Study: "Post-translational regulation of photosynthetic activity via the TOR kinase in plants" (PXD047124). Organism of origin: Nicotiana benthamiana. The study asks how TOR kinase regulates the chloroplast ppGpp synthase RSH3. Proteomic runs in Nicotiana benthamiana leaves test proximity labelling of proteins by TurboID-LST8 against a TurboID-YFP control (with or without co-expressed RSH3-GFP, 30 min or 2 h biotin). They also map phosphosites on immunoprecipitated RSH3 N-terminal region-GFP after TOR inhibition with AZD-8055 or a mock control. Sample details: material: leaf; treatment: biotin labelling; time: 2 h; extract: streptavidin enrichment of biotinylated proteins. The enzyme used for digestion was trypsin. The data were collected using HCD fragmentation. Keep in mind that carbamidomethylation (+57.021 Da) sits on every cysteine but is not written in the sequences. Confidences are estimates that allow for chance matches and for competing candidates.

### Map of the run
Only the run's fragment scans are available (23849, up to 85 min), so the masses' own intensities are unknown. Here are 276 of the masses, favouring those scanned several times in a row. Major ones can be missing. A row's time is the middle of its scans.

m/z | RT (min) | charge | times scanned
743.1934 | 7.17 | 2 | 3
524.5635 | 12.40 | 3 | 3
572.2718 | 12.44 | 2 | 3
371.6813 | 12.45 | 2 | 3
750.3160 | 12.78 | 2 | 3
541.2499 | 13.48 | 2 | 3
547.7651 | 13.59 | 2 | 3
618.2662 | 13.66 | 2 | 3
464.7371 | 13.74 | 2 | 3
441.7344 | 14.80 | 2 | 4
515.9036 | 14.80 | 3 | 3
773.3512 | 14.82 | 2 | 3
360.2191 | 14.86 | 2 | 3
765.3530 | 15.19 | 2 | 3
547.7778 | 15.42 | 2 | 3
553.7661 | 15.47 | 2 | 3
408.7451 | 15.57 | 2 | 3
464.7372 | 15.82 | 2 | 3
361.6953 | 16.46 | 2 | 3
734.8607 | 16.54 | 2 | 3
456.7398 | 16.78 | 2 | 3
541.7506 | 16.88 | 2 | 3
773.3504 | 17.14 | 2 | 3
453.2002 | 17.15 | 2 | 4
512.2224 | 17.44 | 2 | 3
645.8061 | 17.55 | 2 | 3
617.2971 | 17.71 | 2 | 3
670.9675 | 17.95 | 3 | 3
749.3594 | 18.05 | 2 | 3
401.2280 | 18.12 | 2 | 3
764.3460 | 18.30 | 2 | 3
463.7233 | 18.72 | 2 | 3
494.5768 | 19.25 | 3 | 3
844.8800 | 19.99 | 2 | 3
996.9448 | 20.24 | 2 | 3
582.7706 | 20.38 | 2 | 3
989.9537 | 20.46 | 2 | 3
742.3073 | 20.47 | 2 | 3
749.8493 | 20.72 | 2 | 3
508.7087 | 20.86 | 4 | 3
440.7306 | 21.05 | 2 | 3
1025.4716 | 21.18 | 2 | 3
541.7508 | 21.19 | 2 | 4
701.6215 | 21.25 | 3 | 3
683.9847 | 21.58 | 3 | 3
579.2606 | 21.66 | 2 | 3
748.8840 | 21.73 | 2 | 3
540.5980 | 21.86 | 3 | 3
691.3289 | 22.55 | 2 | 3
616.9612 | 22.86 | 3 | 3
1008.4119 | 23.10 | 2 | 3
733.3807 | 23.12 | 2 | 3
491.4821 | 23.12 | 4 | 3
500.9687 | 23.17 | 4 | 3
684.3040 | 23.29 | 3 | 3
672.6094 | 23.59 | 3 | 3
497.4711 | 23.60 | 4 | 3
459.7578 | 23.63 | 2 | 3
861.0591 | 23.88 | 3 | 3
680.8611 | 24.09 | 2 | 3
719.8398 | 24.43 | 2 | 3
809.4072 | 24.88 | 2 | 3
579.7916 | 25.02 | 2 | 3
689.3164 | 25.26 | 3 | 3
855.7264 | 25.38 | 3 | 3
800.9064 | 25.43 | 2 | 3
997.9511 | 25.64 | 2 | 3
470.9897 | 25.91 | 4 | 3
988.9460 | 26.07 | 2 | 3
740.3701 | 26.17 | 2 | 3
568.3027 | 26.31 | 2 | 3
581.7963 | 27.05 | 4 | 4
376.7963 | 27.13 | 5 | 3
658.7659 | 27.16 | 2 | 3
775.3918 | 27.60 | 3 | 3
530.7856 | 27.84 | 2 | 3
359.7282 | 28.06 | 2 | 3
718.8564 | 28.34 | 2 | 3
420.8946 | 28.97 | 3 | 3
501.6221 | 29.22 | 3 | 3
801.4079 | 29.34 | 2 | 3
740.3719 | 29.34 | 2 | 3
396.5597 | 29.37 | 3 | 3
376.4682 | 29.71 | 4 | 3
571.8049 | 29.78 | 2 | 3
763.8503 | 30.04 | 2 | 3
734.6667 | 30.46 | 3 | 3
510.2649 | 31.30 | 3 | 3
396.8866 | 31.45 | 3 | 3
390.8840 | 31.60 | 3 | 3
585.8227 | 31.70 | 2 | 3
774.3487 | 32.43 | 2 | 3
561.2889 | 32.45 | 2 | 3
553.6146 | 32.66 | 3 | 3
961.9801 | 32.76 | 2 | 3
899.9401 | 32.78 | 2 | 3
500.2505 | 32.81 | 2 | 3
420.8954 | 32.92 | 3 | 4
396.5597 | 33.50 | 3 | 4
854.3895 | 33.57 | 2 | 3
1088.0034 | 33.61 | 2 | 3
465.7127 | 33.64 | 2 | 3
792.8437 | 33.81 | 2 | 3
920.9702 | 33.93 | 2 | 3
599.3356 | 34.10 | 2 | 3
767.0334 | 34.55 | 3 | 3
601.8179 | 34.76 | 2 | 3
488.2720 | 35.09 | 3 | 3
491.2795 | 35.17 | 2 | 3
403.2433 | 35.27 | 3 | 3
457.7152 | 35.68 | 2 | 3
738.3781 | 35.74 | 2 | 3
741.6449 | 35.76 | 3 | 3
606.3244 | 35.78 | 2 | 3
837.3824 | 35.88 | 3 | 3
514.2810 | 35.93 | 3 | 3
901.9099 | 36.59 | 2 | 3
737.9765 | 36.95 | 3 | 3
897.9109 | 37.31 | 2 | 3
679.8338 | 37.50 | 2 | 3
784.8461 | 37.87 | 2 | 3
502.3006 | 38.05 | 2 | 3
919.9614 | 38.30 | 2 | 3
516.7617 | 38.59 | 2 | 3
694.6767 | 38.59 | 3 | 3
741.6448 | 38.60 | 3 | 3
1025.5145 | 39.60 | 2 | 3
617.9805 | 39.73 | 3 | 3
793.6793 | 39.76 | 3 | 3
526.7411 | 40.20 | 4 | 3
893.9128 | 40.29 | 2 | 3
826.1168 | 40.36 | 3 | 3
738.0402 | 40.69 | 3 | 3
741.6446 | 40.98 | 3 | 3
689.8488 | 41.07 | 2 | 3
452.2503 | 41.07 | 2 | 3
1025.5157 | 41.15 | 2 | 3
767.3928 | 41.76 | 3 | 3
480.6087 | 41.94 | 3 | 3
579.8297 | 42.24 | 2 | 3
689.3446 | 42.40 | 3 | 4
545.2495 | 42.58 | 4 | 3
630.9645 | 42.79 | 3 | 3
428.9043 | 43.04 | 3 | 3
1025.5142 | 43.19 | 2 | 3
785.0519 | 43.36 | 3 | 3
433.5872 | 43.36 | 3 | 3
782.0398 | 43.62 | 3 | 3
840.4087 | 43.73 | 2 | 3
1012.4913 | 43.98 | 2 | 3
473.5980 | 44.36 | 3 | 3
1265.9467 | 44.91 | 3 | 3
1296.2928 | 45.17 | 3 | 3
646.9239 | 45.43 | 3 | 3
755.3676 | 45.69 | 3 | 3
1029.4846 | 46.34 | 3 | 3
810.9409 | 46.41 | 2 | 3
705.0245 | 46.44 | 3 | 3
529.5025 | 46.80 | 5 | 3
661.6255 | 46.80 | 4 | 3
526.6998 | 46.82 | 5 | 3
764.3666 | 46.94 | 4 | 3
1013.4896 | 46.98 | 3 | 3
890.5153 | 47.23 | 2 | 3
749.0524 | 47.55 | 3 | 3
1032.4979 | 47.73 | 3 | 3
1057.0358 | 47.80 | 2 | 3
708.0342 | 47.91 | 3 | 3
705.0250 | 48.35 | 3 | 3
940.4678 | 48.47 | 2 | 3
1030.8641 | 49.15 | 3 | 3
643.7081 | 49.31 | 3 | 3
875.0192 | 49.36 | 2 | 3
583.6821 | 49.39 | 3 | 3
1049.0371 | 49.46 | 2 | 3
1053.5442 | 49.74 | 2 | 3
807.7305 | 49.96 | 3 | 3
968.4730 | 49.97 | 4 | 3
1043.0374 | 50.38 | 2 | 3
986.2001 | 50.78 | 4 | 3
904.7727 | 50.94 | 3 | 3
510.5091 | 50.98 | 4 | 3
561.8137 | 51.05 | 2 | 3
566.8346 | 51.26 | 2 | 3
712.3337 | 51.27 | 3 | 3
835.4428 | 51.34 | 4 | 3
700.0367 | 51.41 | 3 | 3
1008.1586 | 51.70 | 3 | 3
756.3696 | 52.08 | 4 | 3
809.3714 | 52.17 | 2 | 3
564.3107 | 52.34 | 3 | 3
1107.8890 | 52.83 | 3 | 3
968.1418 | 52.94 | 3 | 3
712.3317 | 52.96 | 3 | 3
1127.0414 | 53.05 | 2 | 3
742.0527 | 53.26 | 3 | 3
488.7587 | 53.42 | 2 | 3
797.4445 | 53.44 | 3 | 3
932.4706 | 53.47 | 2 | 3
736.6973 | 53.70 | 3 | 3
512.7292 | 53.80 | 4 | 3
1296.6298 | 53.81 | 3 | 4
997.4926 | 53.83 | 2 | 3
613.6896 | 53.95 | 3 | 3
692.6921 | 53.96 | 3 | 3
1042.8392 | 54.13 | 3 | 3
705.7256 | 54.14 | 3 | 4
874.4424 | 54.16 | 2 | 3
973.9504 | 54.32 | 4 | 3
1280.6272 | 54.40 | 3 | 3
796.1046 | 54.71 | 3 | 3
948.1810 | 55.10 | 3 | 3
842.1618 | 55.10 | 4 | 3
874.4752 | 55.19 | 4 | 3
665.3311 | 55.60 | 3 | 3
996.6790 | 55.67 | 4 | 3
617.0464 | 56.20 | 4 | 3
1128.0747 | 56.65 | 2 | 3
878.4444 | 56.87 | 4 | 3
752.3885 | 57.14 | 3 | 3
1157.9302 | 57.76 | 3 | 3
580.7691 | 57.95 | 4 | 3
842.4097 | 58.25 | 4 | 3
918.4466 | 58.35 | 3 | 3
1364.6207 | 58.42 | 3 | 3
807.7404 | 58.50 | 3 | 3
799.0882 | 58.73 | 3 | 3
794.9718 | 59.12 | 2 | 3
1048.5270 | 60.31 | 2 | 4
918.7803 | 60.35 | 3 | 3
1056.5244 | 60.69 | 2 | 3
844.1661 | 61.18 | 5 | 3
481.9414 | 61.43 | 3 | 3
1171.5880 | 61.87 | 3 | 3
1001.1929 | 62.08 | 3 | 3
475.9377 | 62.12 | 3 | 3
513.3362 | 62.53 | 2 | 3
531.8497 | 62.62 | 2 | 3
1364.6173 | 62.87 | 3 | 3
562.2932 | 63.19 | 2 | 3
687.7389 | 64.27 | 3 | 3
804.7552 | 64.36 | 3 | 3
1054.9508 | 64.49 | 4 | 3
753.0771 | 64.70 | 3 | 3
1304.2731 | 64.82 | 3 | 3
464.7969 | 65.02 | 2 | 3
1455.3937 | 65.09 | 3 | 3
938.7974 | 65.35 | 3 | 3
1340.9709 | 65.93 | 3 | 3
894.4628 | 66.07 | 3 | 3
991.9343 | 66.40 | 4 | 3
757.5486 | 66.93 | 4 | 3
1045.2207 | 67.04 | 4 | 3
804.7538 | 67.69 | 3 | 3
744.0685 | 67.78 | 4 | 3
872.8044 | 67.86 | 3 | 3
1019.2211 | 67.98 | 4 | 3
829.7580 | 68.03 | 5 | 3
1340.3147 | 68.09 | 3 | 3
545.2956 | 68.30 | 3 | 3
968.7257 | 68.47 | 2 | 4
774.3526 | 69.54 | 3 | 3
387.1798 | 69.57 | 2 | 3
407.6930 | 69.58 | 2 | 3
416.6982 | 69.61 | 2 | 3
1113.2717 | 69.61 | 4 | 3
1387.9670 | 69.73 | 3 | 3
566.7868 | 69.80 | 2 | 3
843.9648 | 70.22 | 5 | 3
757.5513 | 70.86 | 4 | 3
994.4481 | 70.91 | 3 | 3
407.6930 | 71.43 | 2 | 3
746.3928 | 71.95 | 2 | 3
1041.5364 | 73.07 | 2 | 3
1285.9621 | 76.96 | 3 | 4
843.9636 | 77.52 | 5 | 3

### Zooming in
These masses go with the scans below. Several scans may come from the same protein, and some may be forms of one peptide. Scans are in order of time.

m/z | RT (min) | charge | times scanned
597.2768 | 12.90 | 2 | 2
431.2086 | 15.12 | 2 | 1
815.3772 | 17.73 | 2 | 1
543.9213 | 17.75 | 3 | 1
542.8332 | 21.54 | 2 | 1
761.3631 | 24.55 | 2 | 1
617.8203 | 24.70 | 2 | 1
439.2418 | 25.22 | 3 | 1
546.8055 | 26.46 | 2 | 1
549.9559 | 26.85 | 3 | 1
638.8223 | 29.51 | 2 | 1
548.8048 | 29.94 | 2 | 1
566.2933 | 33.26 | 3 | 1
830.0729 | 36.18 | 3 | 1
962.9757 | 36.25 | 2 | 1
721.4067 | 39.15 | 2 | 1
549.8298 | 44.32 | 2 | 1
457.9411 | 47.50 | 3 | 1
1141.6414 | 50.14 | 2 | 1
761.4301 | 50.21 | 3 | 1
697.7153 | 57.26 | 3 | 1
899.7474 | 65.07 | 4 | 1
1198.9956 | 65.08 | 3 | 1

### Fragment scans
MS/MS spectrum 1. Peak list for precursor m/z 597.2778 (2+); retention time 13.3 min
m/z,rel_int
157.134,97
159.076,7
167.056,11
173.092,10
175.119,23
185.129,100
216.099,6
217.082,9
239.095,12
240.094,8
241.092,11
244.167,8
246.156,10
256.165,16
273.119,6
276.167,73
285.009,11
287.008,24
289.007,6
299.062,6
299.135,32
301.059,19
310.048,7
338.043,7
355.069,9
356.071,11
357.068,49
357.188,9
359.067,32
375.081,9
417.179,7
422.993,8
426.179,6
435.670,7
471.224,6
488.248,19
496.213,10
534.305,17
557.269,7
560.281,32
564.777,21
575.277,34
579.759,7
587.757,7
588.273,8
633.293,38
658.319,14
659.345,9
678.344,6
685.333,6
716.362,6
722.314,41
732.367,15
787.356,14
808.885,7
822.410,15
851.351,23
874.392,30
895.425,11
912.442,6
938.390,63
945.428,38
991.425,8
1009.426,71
Annotated peaks:
  157.134 a2
  159.076 internal AS
  175.119 y1
  185.129 b2
  217.082 internal SE
  256.165 b3
  276.167 y2
  417.179 y7-H2O++
  426.179 y7++
  471.224 y4-NH3
  488.248 y4
  496.213 y9-H2O++
  557.269 y5-H2O
  575.277 y5
  588.273 prec-H2O++
  658.319 y6-CH4SO
  722.314 y6
  787.356 y7-CH4SO
  851.351 y7
  874.392 y8-CH4SO
  938.390 y8
  945.428 y9-CH4SO
  991.425 y9-H2O
  1009.426 y9
Interpretation: ALASEM[Oxidation]SPDTR - almost certain

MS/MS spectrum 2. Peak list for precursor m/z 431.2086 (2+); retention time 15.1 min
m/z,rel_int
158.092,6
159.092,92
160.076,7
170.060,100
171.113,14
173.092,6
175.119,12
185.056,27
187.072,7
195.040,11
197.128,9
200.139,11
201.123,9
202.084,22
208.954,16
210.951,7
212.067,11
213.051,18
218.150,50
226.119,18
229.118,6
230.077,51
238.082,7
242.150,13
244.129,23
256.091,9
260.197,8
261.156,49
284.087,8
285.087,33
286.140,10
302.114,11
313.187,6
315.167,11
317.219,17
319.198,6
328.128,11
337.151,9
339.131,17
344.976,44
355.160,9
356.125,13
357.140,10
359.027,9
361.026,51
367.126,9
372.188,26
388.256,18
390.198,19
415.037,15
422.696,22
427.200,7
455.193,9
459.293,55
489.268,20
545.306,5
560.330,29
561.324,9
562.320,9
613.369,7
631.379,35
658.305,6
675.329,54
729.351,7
Annotated peaks:
  159.092 immonium W
  244.129 y2-NH3
  261.156 y2
  286.140 internal DAV
  302.114 b2
  372.188 y3-H2O
  390.198 y3
  422.696 prec-NH3++
  489.268 y4
  658.305 y6-NH3
  675.329 y6
Interpretation: WDAVENK - almost certain

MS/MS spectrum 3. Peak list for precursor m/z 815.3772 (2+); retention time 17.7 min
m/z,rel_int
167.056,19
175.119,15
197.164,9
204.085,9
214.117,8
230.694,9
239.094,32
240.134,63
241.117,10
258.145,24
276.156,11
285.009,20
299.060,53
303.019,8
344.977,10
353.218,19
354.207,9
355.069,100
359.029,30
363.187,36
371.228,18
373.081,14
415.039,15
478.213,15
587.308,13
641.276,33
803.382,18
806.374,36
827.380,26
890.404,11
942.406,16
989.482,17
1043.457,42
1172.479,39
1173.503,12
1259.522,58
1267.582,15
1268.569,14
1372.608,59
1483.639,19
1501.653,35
Annotated peaks:
  240.134 b2-H2O
  241.117 b2-NH3
  258.145 b2
  276.156 y2
  353.218 b3-H2O
  354.207 b3-NH3
  363.187 y3
  371.228 b3
  478.213 y4
  587.308 b5
  641.276 y5
  803.382 b7
  806.374 prec-H2O++
  827.380 y7
  890.404 b8
  942.406 y8
  989.482 b9
  1043.457 y9
  1172.479 y10
  1259.522 y11
  1267.582 b11
  1372.608 y12
  1483.639 b13
  1501.653 y13
Interpretation: KELSETDSVYDSEK - almost certain

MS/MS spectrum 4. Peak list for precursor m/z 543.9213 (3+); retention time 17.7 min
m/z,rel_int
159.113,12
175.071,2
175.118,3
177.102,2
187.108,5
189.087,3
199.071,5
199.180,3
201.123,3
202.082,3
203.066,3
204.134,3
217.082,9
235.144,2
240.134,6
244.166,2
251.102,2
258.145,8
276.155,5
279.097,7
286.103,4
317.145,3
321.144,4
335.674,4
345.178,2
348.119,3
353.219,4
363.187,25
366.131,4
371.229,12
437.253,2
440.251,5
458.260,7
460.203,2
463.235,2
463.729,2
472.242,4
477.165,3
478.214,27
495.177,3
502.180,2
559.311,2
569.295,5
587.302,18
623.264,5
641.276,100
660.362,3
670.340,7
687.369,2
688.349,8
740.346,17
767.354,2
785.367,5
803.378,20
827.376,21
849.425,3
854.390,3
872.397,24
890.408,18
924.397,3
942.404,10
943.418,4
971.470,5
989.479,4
The same neutral mass as scan 3, in a different charge state and at about the same time. Recurring here: that scan's b8, b9, y2, y3, y4, y5, y7 and y8.
Annotated peaks:
  159.113 internal SV-CO
  175.071 internal DS-CO
  187.108 internal SV
  189.087 internal SE-CO
  199.071 internal SE-H2O
  201.123 internal LS
  203.066 internal DS
  217.082 internal SE
  240.134 b2-H2O
  251.102 internal YD-CO
  258.145 b2
  276.155 y2
  279.097 internal YD
  321.144 y5++
  335.674 b6-H2O++
  345.178 y3-H2O
  348.119 internal YDS-H2O
  353.219 b3-H2O
  363.187 y3
  366.131 internal YDS
  371.229 b3
  440.251 b4-H2O
  458.260 b4
  460.203 y4-H2O
  478.214 y4
  559.311 a5
  569.295 b5-H2O
  587.302 b5
  623.264 y5-H2O
  641.276 y5
  670.340 b6-H2O
  688.349 b6
  740.346 y6
  785.367 b7-H2O
  803.378 b7
  827.376 y7
  872.397 b8-H2O
  890.408 b8
  924.397 y8-H2O
  942.404 y8
  971.470 b9-H2O
  989.479 b9
Interpretation: KELSETDSVYDSEK - almost certain

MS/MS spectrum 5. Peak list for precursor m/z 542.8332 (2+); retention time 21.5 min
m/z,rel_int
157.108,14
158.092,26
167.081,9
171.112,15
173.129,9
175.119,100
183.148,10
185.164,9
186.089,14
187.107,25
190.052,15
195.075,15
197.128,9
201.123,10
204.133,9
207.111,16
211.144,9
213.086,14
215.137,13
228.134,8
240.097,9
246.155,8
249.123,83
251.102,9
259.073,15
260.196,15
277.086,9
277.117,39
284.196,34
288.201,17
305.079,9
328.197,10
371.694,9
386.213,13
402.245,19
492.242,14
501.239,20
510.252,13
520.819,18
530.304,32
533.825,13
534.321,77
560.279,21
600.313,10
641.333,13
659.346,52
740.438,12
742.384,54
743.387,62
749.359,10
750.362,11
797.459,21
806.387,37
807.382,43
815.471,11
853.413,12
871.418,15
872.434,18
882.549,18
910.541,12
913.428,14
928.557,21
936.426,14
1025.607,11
Annotated peaks:
  157.108 y1-H2O
  158.092 y1-NH3
  175.119 y1
  288.201 y2
  328.197 y3-NH3
  533.825 prec-H2O++
  534.321 prec-NH3++
  740.438 b7
  797.459 b8
  815.471 y8
  882.549 a9
  910.541 b9
  928.557 y9
Interpretation: RLTVQAAGLR - almost certain

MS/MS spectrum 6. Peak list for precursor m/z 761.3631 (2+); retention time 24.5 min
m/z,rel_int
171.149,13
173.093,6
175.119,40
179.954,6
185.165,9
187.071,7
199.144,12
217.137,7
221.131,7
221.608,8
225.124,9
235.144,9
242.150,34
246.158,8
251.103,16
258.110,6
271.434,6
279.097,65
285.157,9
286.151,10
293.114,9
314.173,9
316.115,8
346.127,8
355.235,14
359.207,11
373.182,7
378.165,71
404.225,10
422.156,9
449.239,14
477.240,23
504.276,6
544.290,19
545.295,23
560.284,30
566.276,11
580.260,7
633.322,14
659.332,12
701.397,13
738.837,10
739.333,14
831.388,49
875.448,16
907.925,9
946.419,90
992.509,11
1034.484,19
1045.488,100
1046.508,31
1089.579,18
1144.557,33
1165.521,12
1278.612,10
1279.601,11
Annotated peaks:
  171.149 internal VV-CO
  173.093 internal AT
  175.119 y1
  187.071 internal DA
  199.144 internal VV
  251.103 a2
  279.097 b2
  314.173 internal DVV
  378.165 b3
  831.388 y8
  946.419 y9
  1045.488 y10
  1144.557 y11
Interpretation: YDVVVDATDNAPSR - almost certain

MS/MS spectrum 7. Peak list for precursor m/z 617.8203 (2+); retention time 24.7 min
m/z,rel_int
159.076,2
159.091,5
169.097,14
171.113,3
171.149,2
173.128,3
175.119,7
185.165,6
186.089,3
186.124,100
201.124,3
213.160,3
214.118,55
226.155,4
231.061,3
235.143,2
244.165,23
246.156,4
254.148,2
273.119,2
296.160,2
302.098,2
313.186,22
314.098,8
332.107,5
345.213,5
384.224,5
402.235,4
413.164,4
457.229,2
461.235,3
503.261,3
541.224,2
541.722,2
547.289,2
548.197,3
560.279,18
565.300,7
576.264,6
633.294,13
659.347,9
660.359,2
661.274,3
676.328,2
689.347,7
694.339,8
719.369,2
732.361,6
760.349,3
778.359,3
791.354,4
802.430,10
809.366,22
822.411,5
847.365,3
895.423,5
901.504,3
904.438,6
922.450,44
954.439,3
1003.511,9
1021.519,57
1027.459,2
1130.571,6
Annotated peaks:
  159.076 internal GT
  185.165 internal VL-CO
  186.124 a2
  213.160 internal VL
  214.118 b2
  226.155 y2-H2O
  244.165 y2
  296.160 b3-NH3
  313.186 b3
  345.213 y3
  384.224 y4-H2O
  402.235 y4
  457.229 internal VLDE
  547.289 y5-H2O
  565.300 y5
  676.328 y6-H2O
  694.339 y6
  791.354 y7-H2O
  809.366 y7
  904.438 y8-H2O
  922.450 y8
  1003.511 y9-H2O
  1021.519 y9
Interpretation: NVVLDEYGTPK - almost certain

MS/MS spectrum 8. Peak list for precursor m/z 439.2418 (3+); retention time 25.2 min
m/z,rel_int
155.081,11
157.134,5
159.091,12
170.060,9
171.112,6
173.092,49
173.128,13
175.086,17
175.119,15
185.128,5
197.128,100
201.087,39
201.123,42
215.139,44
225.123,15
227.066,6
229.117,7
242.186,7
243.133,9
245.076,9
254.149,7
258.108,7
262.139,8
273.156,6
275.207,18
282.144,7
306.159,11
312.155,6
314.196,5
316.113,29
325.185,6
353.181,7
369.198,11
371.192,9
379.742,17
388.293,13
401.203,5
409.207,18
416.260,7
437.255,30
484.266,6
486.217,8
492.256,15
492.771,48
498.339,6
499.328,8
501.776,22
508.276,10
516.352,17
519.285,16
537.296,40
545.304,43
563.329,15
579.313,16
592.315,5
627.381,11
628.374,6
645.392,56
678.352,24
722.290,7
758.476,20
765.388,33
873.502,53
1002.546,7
Annotated peaks:
  215.139 a2
  225.123 b2-H2O
  243.133 b2
  275.207 y2
  314.196 y5-H2O++
  316.113 internal AED
  353.181 internal IEQ-H2O
  371.192 internal IEQ
  379.742 y6++
  388.293 y3
  437.255 y7++
  486.217 internal DIEQ
  492.771 y8-H2O++
  498.339 y4-H2O
  499.328 y4-NH3
  501.776 y8++
  516.352 y4
  537.296 y9++
  627.381 y5-H2O
  645.392 y5
  758.476 y6
  873.502 y7
  1002.546 y8
Interpretation: ELAEDIEQLKK - almost certain

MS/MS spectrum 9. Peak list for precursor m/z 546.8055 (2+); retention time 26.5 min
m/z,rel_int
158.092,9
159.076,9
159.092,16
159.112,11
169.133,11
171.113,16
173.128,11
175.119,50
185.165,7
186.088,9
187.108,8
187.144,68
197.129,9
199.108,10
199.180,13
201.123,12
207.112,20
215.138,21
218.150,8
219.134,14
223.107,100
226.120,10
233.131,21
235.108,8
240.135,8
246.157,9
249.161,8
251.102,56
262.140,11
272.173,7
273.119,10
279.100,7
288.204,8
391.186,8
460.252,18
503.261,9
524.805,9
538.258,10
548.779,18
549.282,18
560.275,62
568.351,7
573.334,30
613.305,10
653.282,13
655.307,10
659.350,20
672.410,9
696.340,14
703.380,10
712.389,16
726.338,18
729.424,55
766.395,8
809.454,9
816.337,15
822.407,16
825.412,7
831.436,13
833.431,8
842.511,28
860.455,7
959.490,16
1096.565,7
Annotated peaks:
  201.123 y2-NH3
  218.150 y2
  223.107 a2
  251.102 b2
  460.252 y4
  573.334 y5
  672.410 y6
  712.389 y7-NH3
  729.424 y7
  842.511 y8
Interpretation: SYLGVINQAK - almost certain

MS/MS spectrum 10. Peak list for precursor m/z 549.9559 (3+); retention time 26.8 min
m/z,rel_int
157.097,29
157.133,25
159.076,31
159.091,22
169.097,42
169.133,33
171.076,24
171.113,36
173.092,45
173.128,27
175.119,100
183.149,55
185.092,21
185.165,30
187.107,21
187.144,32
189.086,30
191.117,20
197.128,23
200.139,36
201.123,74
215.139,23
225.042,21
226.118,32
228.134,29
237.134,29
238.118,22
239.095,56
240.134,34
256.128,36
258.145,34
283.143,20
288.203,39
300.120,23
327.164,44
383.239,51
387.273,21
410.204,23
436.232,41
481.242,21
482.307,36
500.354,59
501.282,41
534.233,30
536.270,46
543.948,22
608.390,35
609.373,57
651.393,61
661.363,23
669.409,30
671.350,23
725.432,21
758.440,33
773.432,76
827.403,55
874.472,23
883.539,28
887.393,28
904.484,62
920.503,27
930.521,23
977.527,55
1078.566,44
Annotated peaks:
  169.097 b2
  228.134 a3
  238.118 b3-H2O
  256.128 b3
  327.164 b4
  383.239 y3
  481.242 b6-H2O
  482.307 y4
  543.948 prec-H2O+++
  773.432 y6
  920.503 y7
  977.527 y8
  1078.566 y9
Interpretation: APSAATATGFYQVHVK - almost certain

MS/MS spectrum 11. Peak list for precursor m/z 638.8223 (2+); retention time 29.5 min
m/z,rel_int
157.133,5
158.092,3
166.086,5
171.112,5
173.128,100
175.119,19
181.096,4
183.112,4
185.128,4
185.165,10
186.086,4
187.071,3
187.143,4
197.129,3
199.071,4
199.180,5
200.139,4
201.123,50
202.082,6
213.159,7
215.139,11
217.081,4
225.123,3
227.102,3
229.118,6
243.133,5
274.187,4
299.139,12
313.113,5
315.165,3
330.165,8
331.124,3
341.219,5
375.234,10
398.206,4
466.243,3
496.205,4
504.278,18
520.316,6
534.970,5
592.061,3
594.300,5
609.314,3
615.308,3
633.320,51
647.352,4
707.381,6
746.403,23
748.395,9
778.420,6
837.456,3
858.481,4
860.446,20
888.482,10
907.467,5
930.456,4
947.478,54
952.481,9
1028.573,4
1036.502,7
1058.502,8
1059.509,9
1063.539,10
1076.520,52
Annotated peaks:
  158.092 y1-NH3
  173.128 a2
  175.119 y1
  183.112 b2-H2O
  199.071 internal ES-H2O
  201.123 b2
  202.082 internal SN
  215.139 internal LE-CO
  217.081 internal ES
  225.123 internal LE-H2O
  243.133 internal LE
  274.187 y2
  313.113 internal ESN-H2O
  315.165 internal SNI
  330.165 b3
  331.124 internal ESN
  375.234 y3
  504.278 y4
  615.308 y5-H2O
  633.320 y5
  746.403 y6
  860.446 y7
  930.456 y8-NH3
  947.478 y8
  1058.502 y9-H2O
  1059.509 y9-H2O 13C
  1076.520 y9
Interpretation: SLESNIEETVR - almost certain

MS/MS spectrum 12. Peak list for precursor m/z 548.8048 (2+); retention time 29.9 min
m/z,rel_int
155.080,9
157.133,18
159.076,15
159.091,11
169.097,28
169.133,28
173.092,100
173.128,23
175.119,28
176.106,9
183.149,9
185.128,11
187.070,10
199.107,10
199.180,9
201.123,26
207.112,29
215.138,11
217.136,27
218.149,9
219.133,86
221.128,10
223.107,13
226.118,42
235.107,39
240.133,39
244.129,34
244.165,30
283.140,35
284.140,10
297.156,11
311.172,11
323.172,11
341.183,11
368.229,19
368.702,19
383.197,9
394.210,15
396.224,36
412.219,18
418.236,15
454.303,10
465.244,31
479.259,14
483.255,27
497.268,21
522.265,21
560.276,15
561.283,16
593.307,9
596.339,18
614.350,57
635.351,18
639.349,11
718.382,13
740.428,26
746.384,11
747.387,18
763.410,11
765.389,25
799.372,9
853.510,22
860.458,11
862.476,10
Annotated peaks:
  155.080 b2-H2O
  173.092 b2
  201.123 y2-H2O
  219.133 y2
  226.118 b3-H2O
  240.133 internal AAP
  244.129 b3
  283.140 internal PQG
  297.156 internal APQ
  311.172 internal AAPA
  323.172 b4-H2O
  341.183 b4
  394.210 b5-H2O
  396.224 internal PQGL
  412.219 b5
  465.244 b6-H2O
  483.255 b6
  497.268 internal PQGLT
  522.265 internal PAAPQG
  596.339 y6-H2O
  614.350 y6
  765.389 b9
  860.458 b10-H2O
Interpretation: TAAPAAPQGLTV - almost certain

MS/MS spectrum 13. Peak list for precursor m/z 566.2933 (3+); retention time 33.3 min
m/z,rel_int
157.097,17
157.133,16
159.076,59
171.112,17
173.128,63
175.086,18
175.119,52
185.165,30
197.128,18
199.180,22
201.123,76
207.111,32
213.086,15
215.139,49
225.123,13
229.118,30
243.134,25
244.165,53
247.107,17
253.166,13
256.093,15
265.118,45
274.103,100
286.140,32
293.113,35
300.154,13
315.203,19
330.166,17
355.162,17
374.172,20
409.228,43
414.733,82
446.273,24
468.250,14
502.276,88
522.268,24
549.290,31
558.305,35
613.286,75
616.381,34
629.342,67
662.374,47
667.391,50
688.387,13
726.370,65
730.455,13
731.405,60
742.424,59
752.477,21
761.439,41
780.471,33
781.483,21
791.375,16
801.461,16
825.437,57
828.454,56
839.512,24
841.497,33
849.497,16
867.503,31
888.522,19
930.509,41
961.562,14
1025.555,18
Annotated peaks:
  159.076 b2
  175.119 y1
  256.093 b3-H2O
  274.103 b3
  286.140 internal DLG
  300.154 internal ADL
  330.166 internal ESI
  409.228 y3
  549.290 y5-CH4SO
  613.286 y5
  662.374 y6-CH4SO
  726.370 y6
  761.439 y7-CH4SO
  825.437 y7
  961.562 y9-CH4SO
  1025.555 y9
Interpretation: SADLGVESIVIGM[Oxidation]PHR - almost certain

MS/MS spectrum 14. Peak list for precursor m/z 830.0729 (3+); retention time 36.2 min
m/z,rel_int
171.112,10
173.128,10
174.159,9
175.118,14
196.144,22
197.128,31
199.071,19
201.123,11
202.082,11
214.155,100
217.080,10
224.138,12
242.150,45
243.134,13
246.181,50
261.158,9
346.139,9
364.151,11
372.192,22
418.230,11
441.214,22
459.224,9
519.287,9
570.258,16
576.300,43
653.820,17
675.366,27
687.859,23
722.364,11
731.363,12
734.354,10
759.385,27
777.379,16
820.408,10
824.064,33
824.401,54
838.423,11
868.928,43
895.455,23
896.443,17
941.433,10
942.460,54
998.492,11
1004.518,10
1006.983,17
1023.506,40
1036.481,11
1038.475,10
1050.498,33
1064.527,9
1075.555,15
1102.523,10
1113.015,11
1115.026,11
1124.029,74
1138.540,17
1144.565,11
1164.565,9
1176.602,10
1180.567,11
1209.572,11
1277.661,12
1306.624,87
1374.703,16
Annotated peaks:
  199.071 internal SE-H2O
  202.082 internal SGG
  214.155 a2
  217.080 internal SE
  224.138 b2-H2O
  242.150 b2
  246.181 y2
  261.158 internal IF
  346.139 internal FSE-H2O
  364.151 internal FSE
  372.192 b3-NH3
  418.230 y4
  459.224 b4-NH3
  576.300 y6
  653.820 y14++
  675.366 y7
  734.354 b6-H2O
  759.385 y16-H2O++
  820.408 y8-H2O
  824.064 prec-H2O+++
  824.401 prec-NH3+++
  838.423 y8
  868.928 y19++
  895.455 y9
  942.460 y20++
  1006.983 y21++
  1023.506 y11
  1036.481 b10-H2O
  1050.498 y22++
  1113.015 b23-H2O++
  1115.026 y23-H2O++
  1124.029 y23++
  1138.540 y12
  1164.565 b11-H2O
  1180.567 y24++
  1209.572 y13
  1306.624 y14
Interpretation: QIFSEFSGGTKPADGAGYVGTGDVK - almost certain

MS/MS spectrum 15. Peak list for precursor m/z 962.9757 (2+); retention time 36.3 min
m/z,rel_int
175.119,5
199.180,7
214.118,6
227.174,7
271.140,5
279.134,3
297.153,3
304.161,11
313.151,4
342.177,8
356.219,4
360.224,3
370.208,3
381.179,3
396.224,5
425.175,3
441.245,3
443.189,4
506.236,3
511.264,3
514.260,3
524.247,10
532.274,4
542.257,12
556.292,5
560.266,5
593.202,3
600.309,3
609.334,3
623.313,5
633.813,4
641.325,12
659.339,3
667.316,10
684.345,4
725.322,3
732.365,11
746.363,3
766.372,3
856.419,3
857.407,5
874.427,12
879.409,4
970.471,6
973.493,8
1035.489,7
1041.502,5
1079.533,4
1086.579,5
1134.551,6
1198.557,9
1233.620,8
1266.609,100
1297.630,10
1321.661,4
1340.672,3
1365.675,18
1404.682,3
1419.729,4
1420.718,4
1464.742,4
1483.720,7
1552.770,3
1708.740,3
Annotated peaks:
  175.119 y1
  297.153 internal PQA
  304.161 y2
  396.224 internal VPQA
  443.189 b6-H2O
  532.274 a7
  542.257 b7-H2O
  560.266 b7
  600.309 internal PQAGFV
  633.813 y11++
  641.325 b8-H2O
  659.339 b8
  766.372 y6
  970.471 y8
  1041.502 y9
  1266.609 y11
  1365.675 y12
  1464.742 y13
Interpretation: AGTSGSVVPQAGFVTFDER - almost certain

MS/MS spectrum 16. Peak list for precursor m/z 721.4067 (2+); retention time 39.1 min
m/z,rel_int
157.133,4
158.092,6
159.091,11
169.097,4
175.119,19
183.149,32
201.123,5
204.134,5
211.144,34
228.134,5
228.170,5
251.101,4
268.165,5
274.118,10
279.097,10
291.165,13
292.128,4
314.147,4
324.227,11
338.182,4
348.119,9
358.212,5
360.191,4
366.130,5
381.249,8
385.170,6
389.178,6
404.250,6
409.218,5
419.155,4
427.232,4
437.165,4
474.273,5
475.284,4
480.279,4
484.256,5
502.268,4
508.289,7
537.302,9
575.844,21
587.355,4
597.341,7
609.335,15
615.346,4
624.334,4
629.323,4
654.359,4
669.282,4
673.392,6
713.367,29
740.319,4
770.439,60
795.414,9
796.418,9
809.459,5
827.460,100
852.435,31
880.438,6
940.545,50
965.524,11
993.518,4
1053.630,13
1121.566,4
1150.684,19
Annotated peaks:
  183.149 internal PL-CO
  201.123 internal IS
  204.134 y2
  211.144 internal PL
  268.165 internal LGP
  274.118 b3-H2O
  291.165 y3
  292.128 b3
  324.227 internal PLL
  358.212 internal FPL
  381.249 internal PLLG
  389.178 b4
  404.250 y4
  474.273 a5
  475.284 y5
  480.279 internal PPTAI
  484.256 b5-H2O
  502.268 b5
  575.844 y12++
  587.355 a6
  597.341 b6-H2O
  615.346 b6
  654.359 b7-H2O
  673.392 y7
  770.439 y8
  809.459 y9-H2O
  827.460 y9
  940.545 y10
  1053.630 y11
  1150.684 y12
Interpretation: GSFPLLGPPTAISGK - almost certain

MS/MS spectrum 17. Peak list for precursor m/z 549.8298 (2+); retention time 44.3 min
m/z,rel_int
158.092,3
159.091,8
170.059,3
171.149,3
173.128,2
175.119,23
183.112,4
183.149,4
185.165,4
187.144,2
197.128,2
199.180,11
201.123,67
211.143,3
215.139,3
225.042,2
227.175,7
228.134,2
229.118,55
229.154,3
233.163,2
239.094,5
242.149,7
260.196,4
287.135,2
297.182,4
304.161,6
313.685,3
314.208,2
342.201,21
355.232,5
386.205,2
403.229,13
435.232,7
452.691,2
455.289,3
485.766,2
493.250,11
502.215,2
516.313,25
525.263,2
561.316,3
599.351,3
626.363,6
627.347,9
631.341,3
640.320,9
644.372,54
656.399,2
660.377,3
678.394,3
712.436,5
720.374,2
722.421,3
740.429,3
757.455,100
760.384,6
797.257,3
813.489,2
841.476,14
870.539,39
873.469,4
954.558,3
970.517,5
Annotated peaks:
  158.092 y1-NH3
  175.119 y1
  199.180 internal LI-CO
  201.123 a2
  227.175 internal LI
  229.118 b2
  242.149 internal LQ
  287.135 y2-NH3
  304.161 y2
  313.685 y5-H2O++
  314.208 a3
  342.201 b3
  355.232 internal ILQ
  386.205 y3-NH3
  403.229 y3
  455.289 b4
  516.313 y4
  626.363 y5-H2O
  627.347 y5-NH3
  644.372 y5
  740.429 y6-NH3
  757.455 y6
  870.539 y7
Interpretation: DLILQLVER - almost certain

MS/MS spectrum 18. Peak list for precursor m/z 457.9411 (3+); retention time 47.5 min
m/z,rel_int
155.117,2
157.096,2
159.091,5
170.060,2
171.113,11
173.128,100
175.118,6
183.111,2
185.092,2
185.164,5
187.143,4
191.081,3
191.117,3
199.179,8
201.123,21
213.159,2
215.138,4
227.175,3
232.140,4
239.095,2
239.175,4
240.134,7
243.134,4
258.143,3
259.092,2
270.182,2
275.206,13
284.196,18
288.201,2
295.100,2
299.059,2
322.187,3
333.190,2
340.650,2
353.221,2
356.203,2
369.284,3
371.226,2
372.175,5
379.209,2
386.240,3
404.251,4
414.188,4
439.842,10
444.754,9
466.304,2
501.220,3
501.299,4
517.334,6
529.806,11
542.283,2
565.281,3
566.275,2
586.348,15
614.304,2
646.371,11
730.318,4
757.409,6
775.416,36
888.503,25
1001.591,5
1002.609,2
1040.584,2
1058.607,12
Annotated peaks:
  171.113 internal LG
  173.128 a2
  183.111 b2-H2O
  185.164 internal VL-CO
  199.179 internal LI-CO
  201.123 b2
  213.159 internal VL
  215.138 internal IE-CO
  227.175 internal LI
  240.134 internal EK-H2O
  243.134 internal IE
  258.143 internal EK
  259.092 internal EE
  270.182 internal VLG
  275.206 y2
  284.196 internal LGL
  353.221 b4-H2O
  371.226 b4
  372.175 internal IEE
  379.209 y6-H2O++
  386.240 y3-H2O
  404.251 y3
  444.754 y7++
  466.304 b5-H2O
  501.220 internal EELE
  501.299 y8++
  517.334 y4
  529.806 y9++
  586.348 y10++
  646.371 y5
  757.409 y6-H2O
  775.416 y6
  888.503 y7
  1001.591 y8
  1040.584 y9-H2O
  1058.607 y9
Interpretation: TVLGLIEELEKK - almost certain

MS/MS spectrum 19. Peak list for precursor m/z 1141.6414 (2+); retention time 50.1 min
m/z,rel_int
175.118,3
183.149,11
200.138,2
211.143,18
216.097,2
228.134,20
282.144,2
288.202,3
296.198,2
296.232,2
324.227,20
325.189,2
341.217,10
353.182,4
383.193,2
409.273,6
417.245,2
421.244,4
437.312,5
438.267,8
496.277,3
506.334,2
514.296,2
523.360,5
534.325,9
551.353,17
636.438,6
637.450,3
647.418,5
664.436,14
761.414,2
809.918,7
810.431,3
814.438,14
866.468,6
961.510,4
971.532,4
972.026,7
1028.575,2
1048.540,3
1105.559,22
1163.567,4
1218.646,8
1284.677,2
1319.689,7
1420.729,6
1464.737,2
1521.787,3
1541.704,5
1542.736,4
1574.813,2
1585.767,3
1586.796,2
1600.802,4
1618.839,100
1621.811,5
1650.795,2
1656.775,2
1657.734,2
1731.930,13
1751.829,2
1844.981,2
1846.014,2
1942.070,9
Annotated peaks:
  175.118 y1
  183.149 internal LP-CO
  200.138 a2
  211.143 internal LP
  228.134 b2
  288.202 y2
  324.227 internal LPI
  341.217 b3
  417.245 y3
  421.244 b4-NH3
  437.312 internal LPIL
  438.267 b4
  523.360 a5
  534.325 b5-NH3
  551.353 b5
  636.438 a6
  647.418 b6-NH3
  664.436 b6
  809.918 y15++
  814.438 y7
  866.468 y16++
  961.510 y8
  971.532 y18++
  972.026 y18++ 13C
  1048.540 y9
  1105.559 y10
  1218.646 y11
  1319.689 y12
  1420.729 y13
  1521.787 y14
  1618.839 y15
  1731.930 y16
  1942.070 y18
Interpretation: LNLPILPTTTIGSFPQTAELR - more likely than not

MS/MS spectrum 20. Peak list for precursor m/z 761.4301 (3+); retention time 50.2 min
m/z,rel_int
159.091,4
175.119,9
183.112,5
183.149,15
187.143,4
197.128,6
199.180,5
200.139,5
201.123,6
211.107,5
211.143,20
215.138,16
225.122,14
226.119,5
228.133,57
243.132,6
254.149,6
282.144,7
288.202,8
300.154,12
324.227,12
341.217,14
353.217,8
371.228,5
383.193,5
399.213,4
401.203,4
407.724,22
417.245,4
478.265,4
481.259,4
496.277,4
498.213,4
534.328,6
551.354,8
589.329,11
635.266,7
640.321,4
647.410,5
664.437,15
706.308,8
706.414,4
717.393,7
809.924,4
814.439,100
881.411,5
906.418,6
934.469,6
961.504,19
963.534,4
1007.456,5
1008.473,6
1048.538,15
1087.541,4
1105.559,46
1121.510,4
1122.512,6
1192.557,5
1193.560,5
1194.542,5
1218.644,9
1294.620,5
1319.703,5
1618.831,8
Annotated peaks:
  175.119 y1
  183.149 internal LP-CO
  187.143 internal TI-CO
  197.128 internal TI-H2O
  200.139 a2
  211.107 b2-NH3
  211.143 internal LP
  215.138 internal TI
  225.122 internal EL-H2O
  226.119 internal PQ
  228.133 b2
  243.132 internal EL
  282.144 internal PTT-H2O
  288.202 y2
  300.154 internal PTT
  324.227 internal LPI
  341.217 b3
  399.213 y7-NH3++
  401.203 internal PTTT
  407.724 y7++
  417.245 y3
  481.259 y8++
  534.328 b5-NH3
  551.354 b5
  589.329 y5
  647.410 b6-NH3
  664.437 b6
  717.393 y6
  809.924 y15++
  814.439 y7
  961.504 y8
  1048.538 y9
  1087.541 y10-H2O
  1105.559 y10
  1218.644 y11
  1319.703 y12
  1618.831 y15
Interpretation: LNLPILPTTTIGSFPQTAELR - more likely than not

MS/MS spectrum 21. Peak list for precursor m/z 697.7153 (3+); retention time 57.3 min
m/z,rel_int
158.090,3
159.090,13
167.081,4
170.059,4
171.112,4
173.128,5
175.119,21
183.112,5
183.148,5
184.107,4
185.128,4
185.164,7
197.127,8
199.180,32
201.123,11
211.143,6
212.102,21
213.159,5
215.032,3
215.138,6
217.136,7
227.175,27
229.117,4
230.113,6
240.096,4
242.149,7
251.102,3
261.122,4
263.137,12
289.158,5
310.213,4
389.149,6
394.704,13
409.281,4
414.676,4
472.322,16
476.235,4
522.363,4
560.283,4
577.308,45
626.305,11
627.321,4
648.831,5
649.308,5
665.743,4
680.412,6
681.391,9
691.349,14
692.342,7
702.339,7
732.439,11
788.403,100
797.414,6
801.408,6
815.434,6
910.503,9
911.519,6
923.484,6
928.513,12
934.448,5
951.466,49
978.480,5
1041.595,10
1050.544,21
Annotated peaks:
  158.090 y1-NH3
  173.128 internal LS-CO
  175.119 y1
  183.112 internal LS-H2O
  184.107 internal PN-CO
  185.164 internal LV-CO
  199.180 a2
  201.123 internal LS
  212.102 internal PN
  213.159 internal LV
  227.175 b2
  242.149 internal QL
  261.122 internal YP
  263.137 internal VY
  289.158 y5++
  389.149 internal MEQ
  394.704 y7++
  409.281 b4-H2O
  476.235 y8++
  522.363 b5-H2O
  560.283 y5-NH3
  577.308 y5
  691.349 y6
  788.403 y7
  910.503 b8-H2O
  928.513 b8
  934.448 y8-NH3
  951.466 y8
  1041.595 b9
  1050.544 y9
Interpretation: LILSLMEQLVYPNPAAYR - highly likely

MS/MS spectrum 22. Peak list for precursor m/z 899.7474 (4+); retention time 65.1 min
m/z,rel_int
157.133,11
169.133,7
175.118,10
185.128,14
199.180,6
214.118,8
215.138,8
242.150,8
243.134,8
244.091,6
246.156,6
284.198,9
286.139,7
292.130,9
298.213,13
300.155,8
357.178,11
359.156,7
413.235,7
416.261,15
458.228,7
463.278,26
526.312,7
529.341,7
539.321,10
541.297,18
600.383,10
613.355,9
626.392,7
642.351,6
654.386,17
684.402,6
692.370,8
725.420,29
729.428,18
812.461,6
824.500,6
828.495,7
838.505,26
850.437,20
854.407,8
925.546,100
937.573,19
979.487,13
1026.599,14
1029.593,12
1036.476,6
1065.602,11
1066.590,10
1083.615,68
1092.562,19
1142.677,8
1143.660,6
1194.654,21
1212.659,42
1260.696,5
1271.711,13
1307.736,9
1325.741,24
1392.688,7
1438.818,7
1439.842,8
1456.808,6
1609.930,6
Annotated peaks:
  157.133 a2
  175.118 y1
  185.128 b2
  215.138 internal IE-CO
  242.150 internal LQ
  243.134 internal IE
  244.091 internal QD
  246.156 y2
  284.198 internal AIV
  286.139 internal DLG
  292.130 internal YQ
  298.213 b3
  300.155 internal DIA
  357.178 internal LQD
  359.156 internal TGAE
  416.261 y4
  463.278 y9++
  529.341 y5
  541.297 b5
  600.383 y6
  654.386 b6
  725.420 b7
  729.428 y7
  828.495 y8
  838.505 b8
  925.546 y9
  937.573 b9
  1026.599 y10
  1065.602 y11-H2O
  1066.590 y11-NH3
  1083.615 y11
  1194.654 y12-H2O
  1212.659 y12
  1307.736 y13-H2O
  1325.741 y13
  1438.818 y14
Interpretation: ALLQDIAIVTGAEYQATDLGLLIEGTPVEALGIAR with an M+1 precursor - almost certain

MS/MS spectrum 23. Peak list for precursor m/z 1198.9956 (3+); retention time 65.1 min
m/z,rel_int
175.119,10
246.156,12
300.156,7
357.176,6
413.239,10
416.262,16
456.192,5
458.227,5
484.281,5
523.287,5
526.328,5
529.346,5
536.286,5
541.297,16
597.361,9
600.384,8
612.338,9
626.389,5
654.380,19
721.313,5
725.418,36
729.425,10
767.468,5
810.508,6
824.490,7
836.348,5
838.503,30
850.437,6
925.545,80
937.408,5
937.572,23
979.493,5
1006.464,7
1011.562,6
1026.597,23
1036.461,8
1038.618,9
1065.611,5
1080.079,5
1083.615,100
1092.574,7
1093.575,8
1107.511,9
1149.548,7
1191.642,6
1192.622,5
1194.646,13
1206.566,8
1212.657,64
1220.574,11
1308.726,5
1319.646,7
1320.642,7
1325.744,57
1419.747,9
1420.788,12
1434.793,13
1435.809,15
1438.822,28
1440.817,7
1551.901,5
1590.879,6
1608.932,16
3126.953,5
Annotated peaks:
  175.119 y1
  246.156 y2
  300.156 internal DIA
  357.176 internal LQD
  413.239 internal DIAI
  416.262 y4
  523.287 b5-H2O
  529.346 y5
  541.297 b5
  600.384 y6
  626.389 a6
  654.380 b6
  725.418 b7
  729.425 y7
  810.508 a8
  838.503 b8
  925.545 y9
  937.572 b9
  1026.597 y10
  1038.618 b10
  1065.611 y11-H2O
  1083.615 y11
  1194.646 y12-H2O
  1212.657 y12
  1308.726 y13-NH3
  1325.744 y13
  1438.822 y14
  1551.901 y15
  1608.932 y16
Interpretation: ALLQDIAIVTGAEYQATDLGLLIEGTPVEALGIAR - almost certain

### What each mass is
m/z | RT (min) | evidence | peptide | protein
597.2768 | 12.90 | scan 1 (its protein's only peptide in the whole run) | ALASEM[Oxidation]SPDTR | Tropinone reductase-like 3 (A0A1S3ZNT6) (rests on one peptide)
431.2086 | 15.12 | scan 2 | WDAVENK | Protein CURVATURE THYLAKOID 1A, chloroplastic (A0A1U7VXT6)
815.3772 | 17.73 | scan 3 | KELSETDSVYDSEK | RuBisCO large subunit-binding protein subunit alpha (A0A1U7YDA0)
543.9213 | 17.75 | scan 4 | KELSETDSVYDSEK | RuBisCO large subunit-binding protein subunit alpha (A0A1U7YDA0)
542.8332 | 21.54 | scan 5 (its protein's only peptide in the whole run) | RLTVQAAGLR | Quinone oxidoreductase PIG3 (A0A1S4DEZ2) (rests on one peptide)
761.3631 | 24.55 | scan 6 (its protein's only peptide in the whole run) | YDVVVDATDNAPSR | Adenylyltransferase and sulfurtransferase MOCS3 (A0A1U7XLW4) (rests on one peptide)
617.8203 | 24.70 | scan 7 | NVVLDEYGTPK | RuBisCO large subunit-binding protein subunit alpha (A0A1U7YDA0)
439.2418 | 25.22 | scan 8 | ELAEDIEQLKK | Protein CURVATURE THYLAKOID 1A, chloroplastic (A0A1U7VXT6)
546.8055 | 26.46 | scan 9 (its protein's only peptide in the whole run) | SYLGVINQAK | Uncharacterized protein LOC104232138 (A0A1U7X9F1) (rests on one peptide)
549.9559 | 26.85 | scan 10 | APSAATATGFYQVHVK | 2-oxoglutarate dehydrogenase, mitochondrial (A0A1U7V7J1)
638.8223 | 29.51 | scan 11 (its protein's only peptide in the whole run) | SLESNIEETVR | Coiled-coil domain-containing protein 18 isoform X1 (A0A1S3Z4F9) (rests on one peptide)
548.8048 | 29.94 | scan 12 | TAAPAAPQGLTV | RuBisCO large subunit-binding protein subunit alpha (A0A1U7YDA0)
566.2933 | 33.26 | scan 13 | SADLGVESIVIGM[Oxidation]PHR | a variant or close relative of 2-oxoglutarate dehydrogenase, mitochondrial (A0A1U7V7J1)
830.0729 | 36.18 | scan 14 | QIFSEFSGGTKPADGAGYVGTGDVK | a variant or close relative of 2-oxoglutarate dehydrogenase, mitochondrial (A0A1U7V7J1)
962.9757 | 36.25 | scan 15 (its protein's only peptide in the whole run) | AGTSGSVVPQAGFVTFDER | Glutamate--tRNA ligase, chloroplastic/mitochondrial (Q43794) (rests on one peptide)
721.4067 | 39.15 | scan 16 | GSFPLLGPPTAISGK | Acetyl-CoA carboxylase 1 (A0AC58SC23)
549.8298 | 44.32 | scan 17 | DLILQLVER | a variant or close relative of Uncharacterized protein LOC104230414 (A0A1U7X4X5)
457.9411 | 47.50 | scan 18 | TVLGLIEELEKK | RuBisCO large subunit-binding protein subunit alpha (A0A1U7YDA0)
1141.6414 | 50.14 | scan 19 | LNLPILPTTTIGSFPQTAELR (uncertain) | -
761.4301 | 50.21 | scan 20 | LNLPILPTTTIGSFPQTAELR (uncertain) | -
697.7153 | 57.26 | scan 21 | LILSLMEQLVYPNPAAYR | Acetyl-CoA carboxylase 1 (A0AC58SC23)
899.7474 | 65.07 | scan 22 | ALLQDIAIVTGAEYQATDLGLLIEGTPVEALGIAR with an M+1 precursor | RuBisCO large subunit-binding protein subunit alpha (A0A1U7YDA0)
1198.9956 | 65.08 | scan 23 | ALLQDIAIVTGAEYQATDLGLLIEGTPVEALGIAR | RuBisCO large subunit-binding protein subunit alpha (A0A1U7YDA0)

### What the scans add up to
- Scans 2 and 8: 2 peptides of Protein CURVATURE THYLAKOID 1A, chloroplastic (LOC104222951, A0A1U7VXT6, Nicotiana sylvestris). These scans cover residues 88-94 and 152-162 of its 168 residues.
- Scans 3, 4, 7, 12, 18, 22 and 23: 5 peptides of RuBisCO large subunit-binding protein subunit alpha (LOC104245920, A0A1U7YDA0, Nicotiana sylvestris). These scans cover residues 85-95, 170-181, 334-368, 398-411 and 578-589 of its 589 residues.
- Scans 10, 13 and 14: 3 peptides of 2-oxoglutarate dehydrogenase, mitochondrial (LOC104213194, A0A1U7V7J1, Nicotiana sylvestris) or of its close relatives.
- Scans 16 and 21: 2 peptides of Acetyl-CoA carboxylase 1 (LOC107784654, A0AC58SC23, Nicotiana tabacum). These scans cover residues 770-784 and 965-982 of its 2263 residues.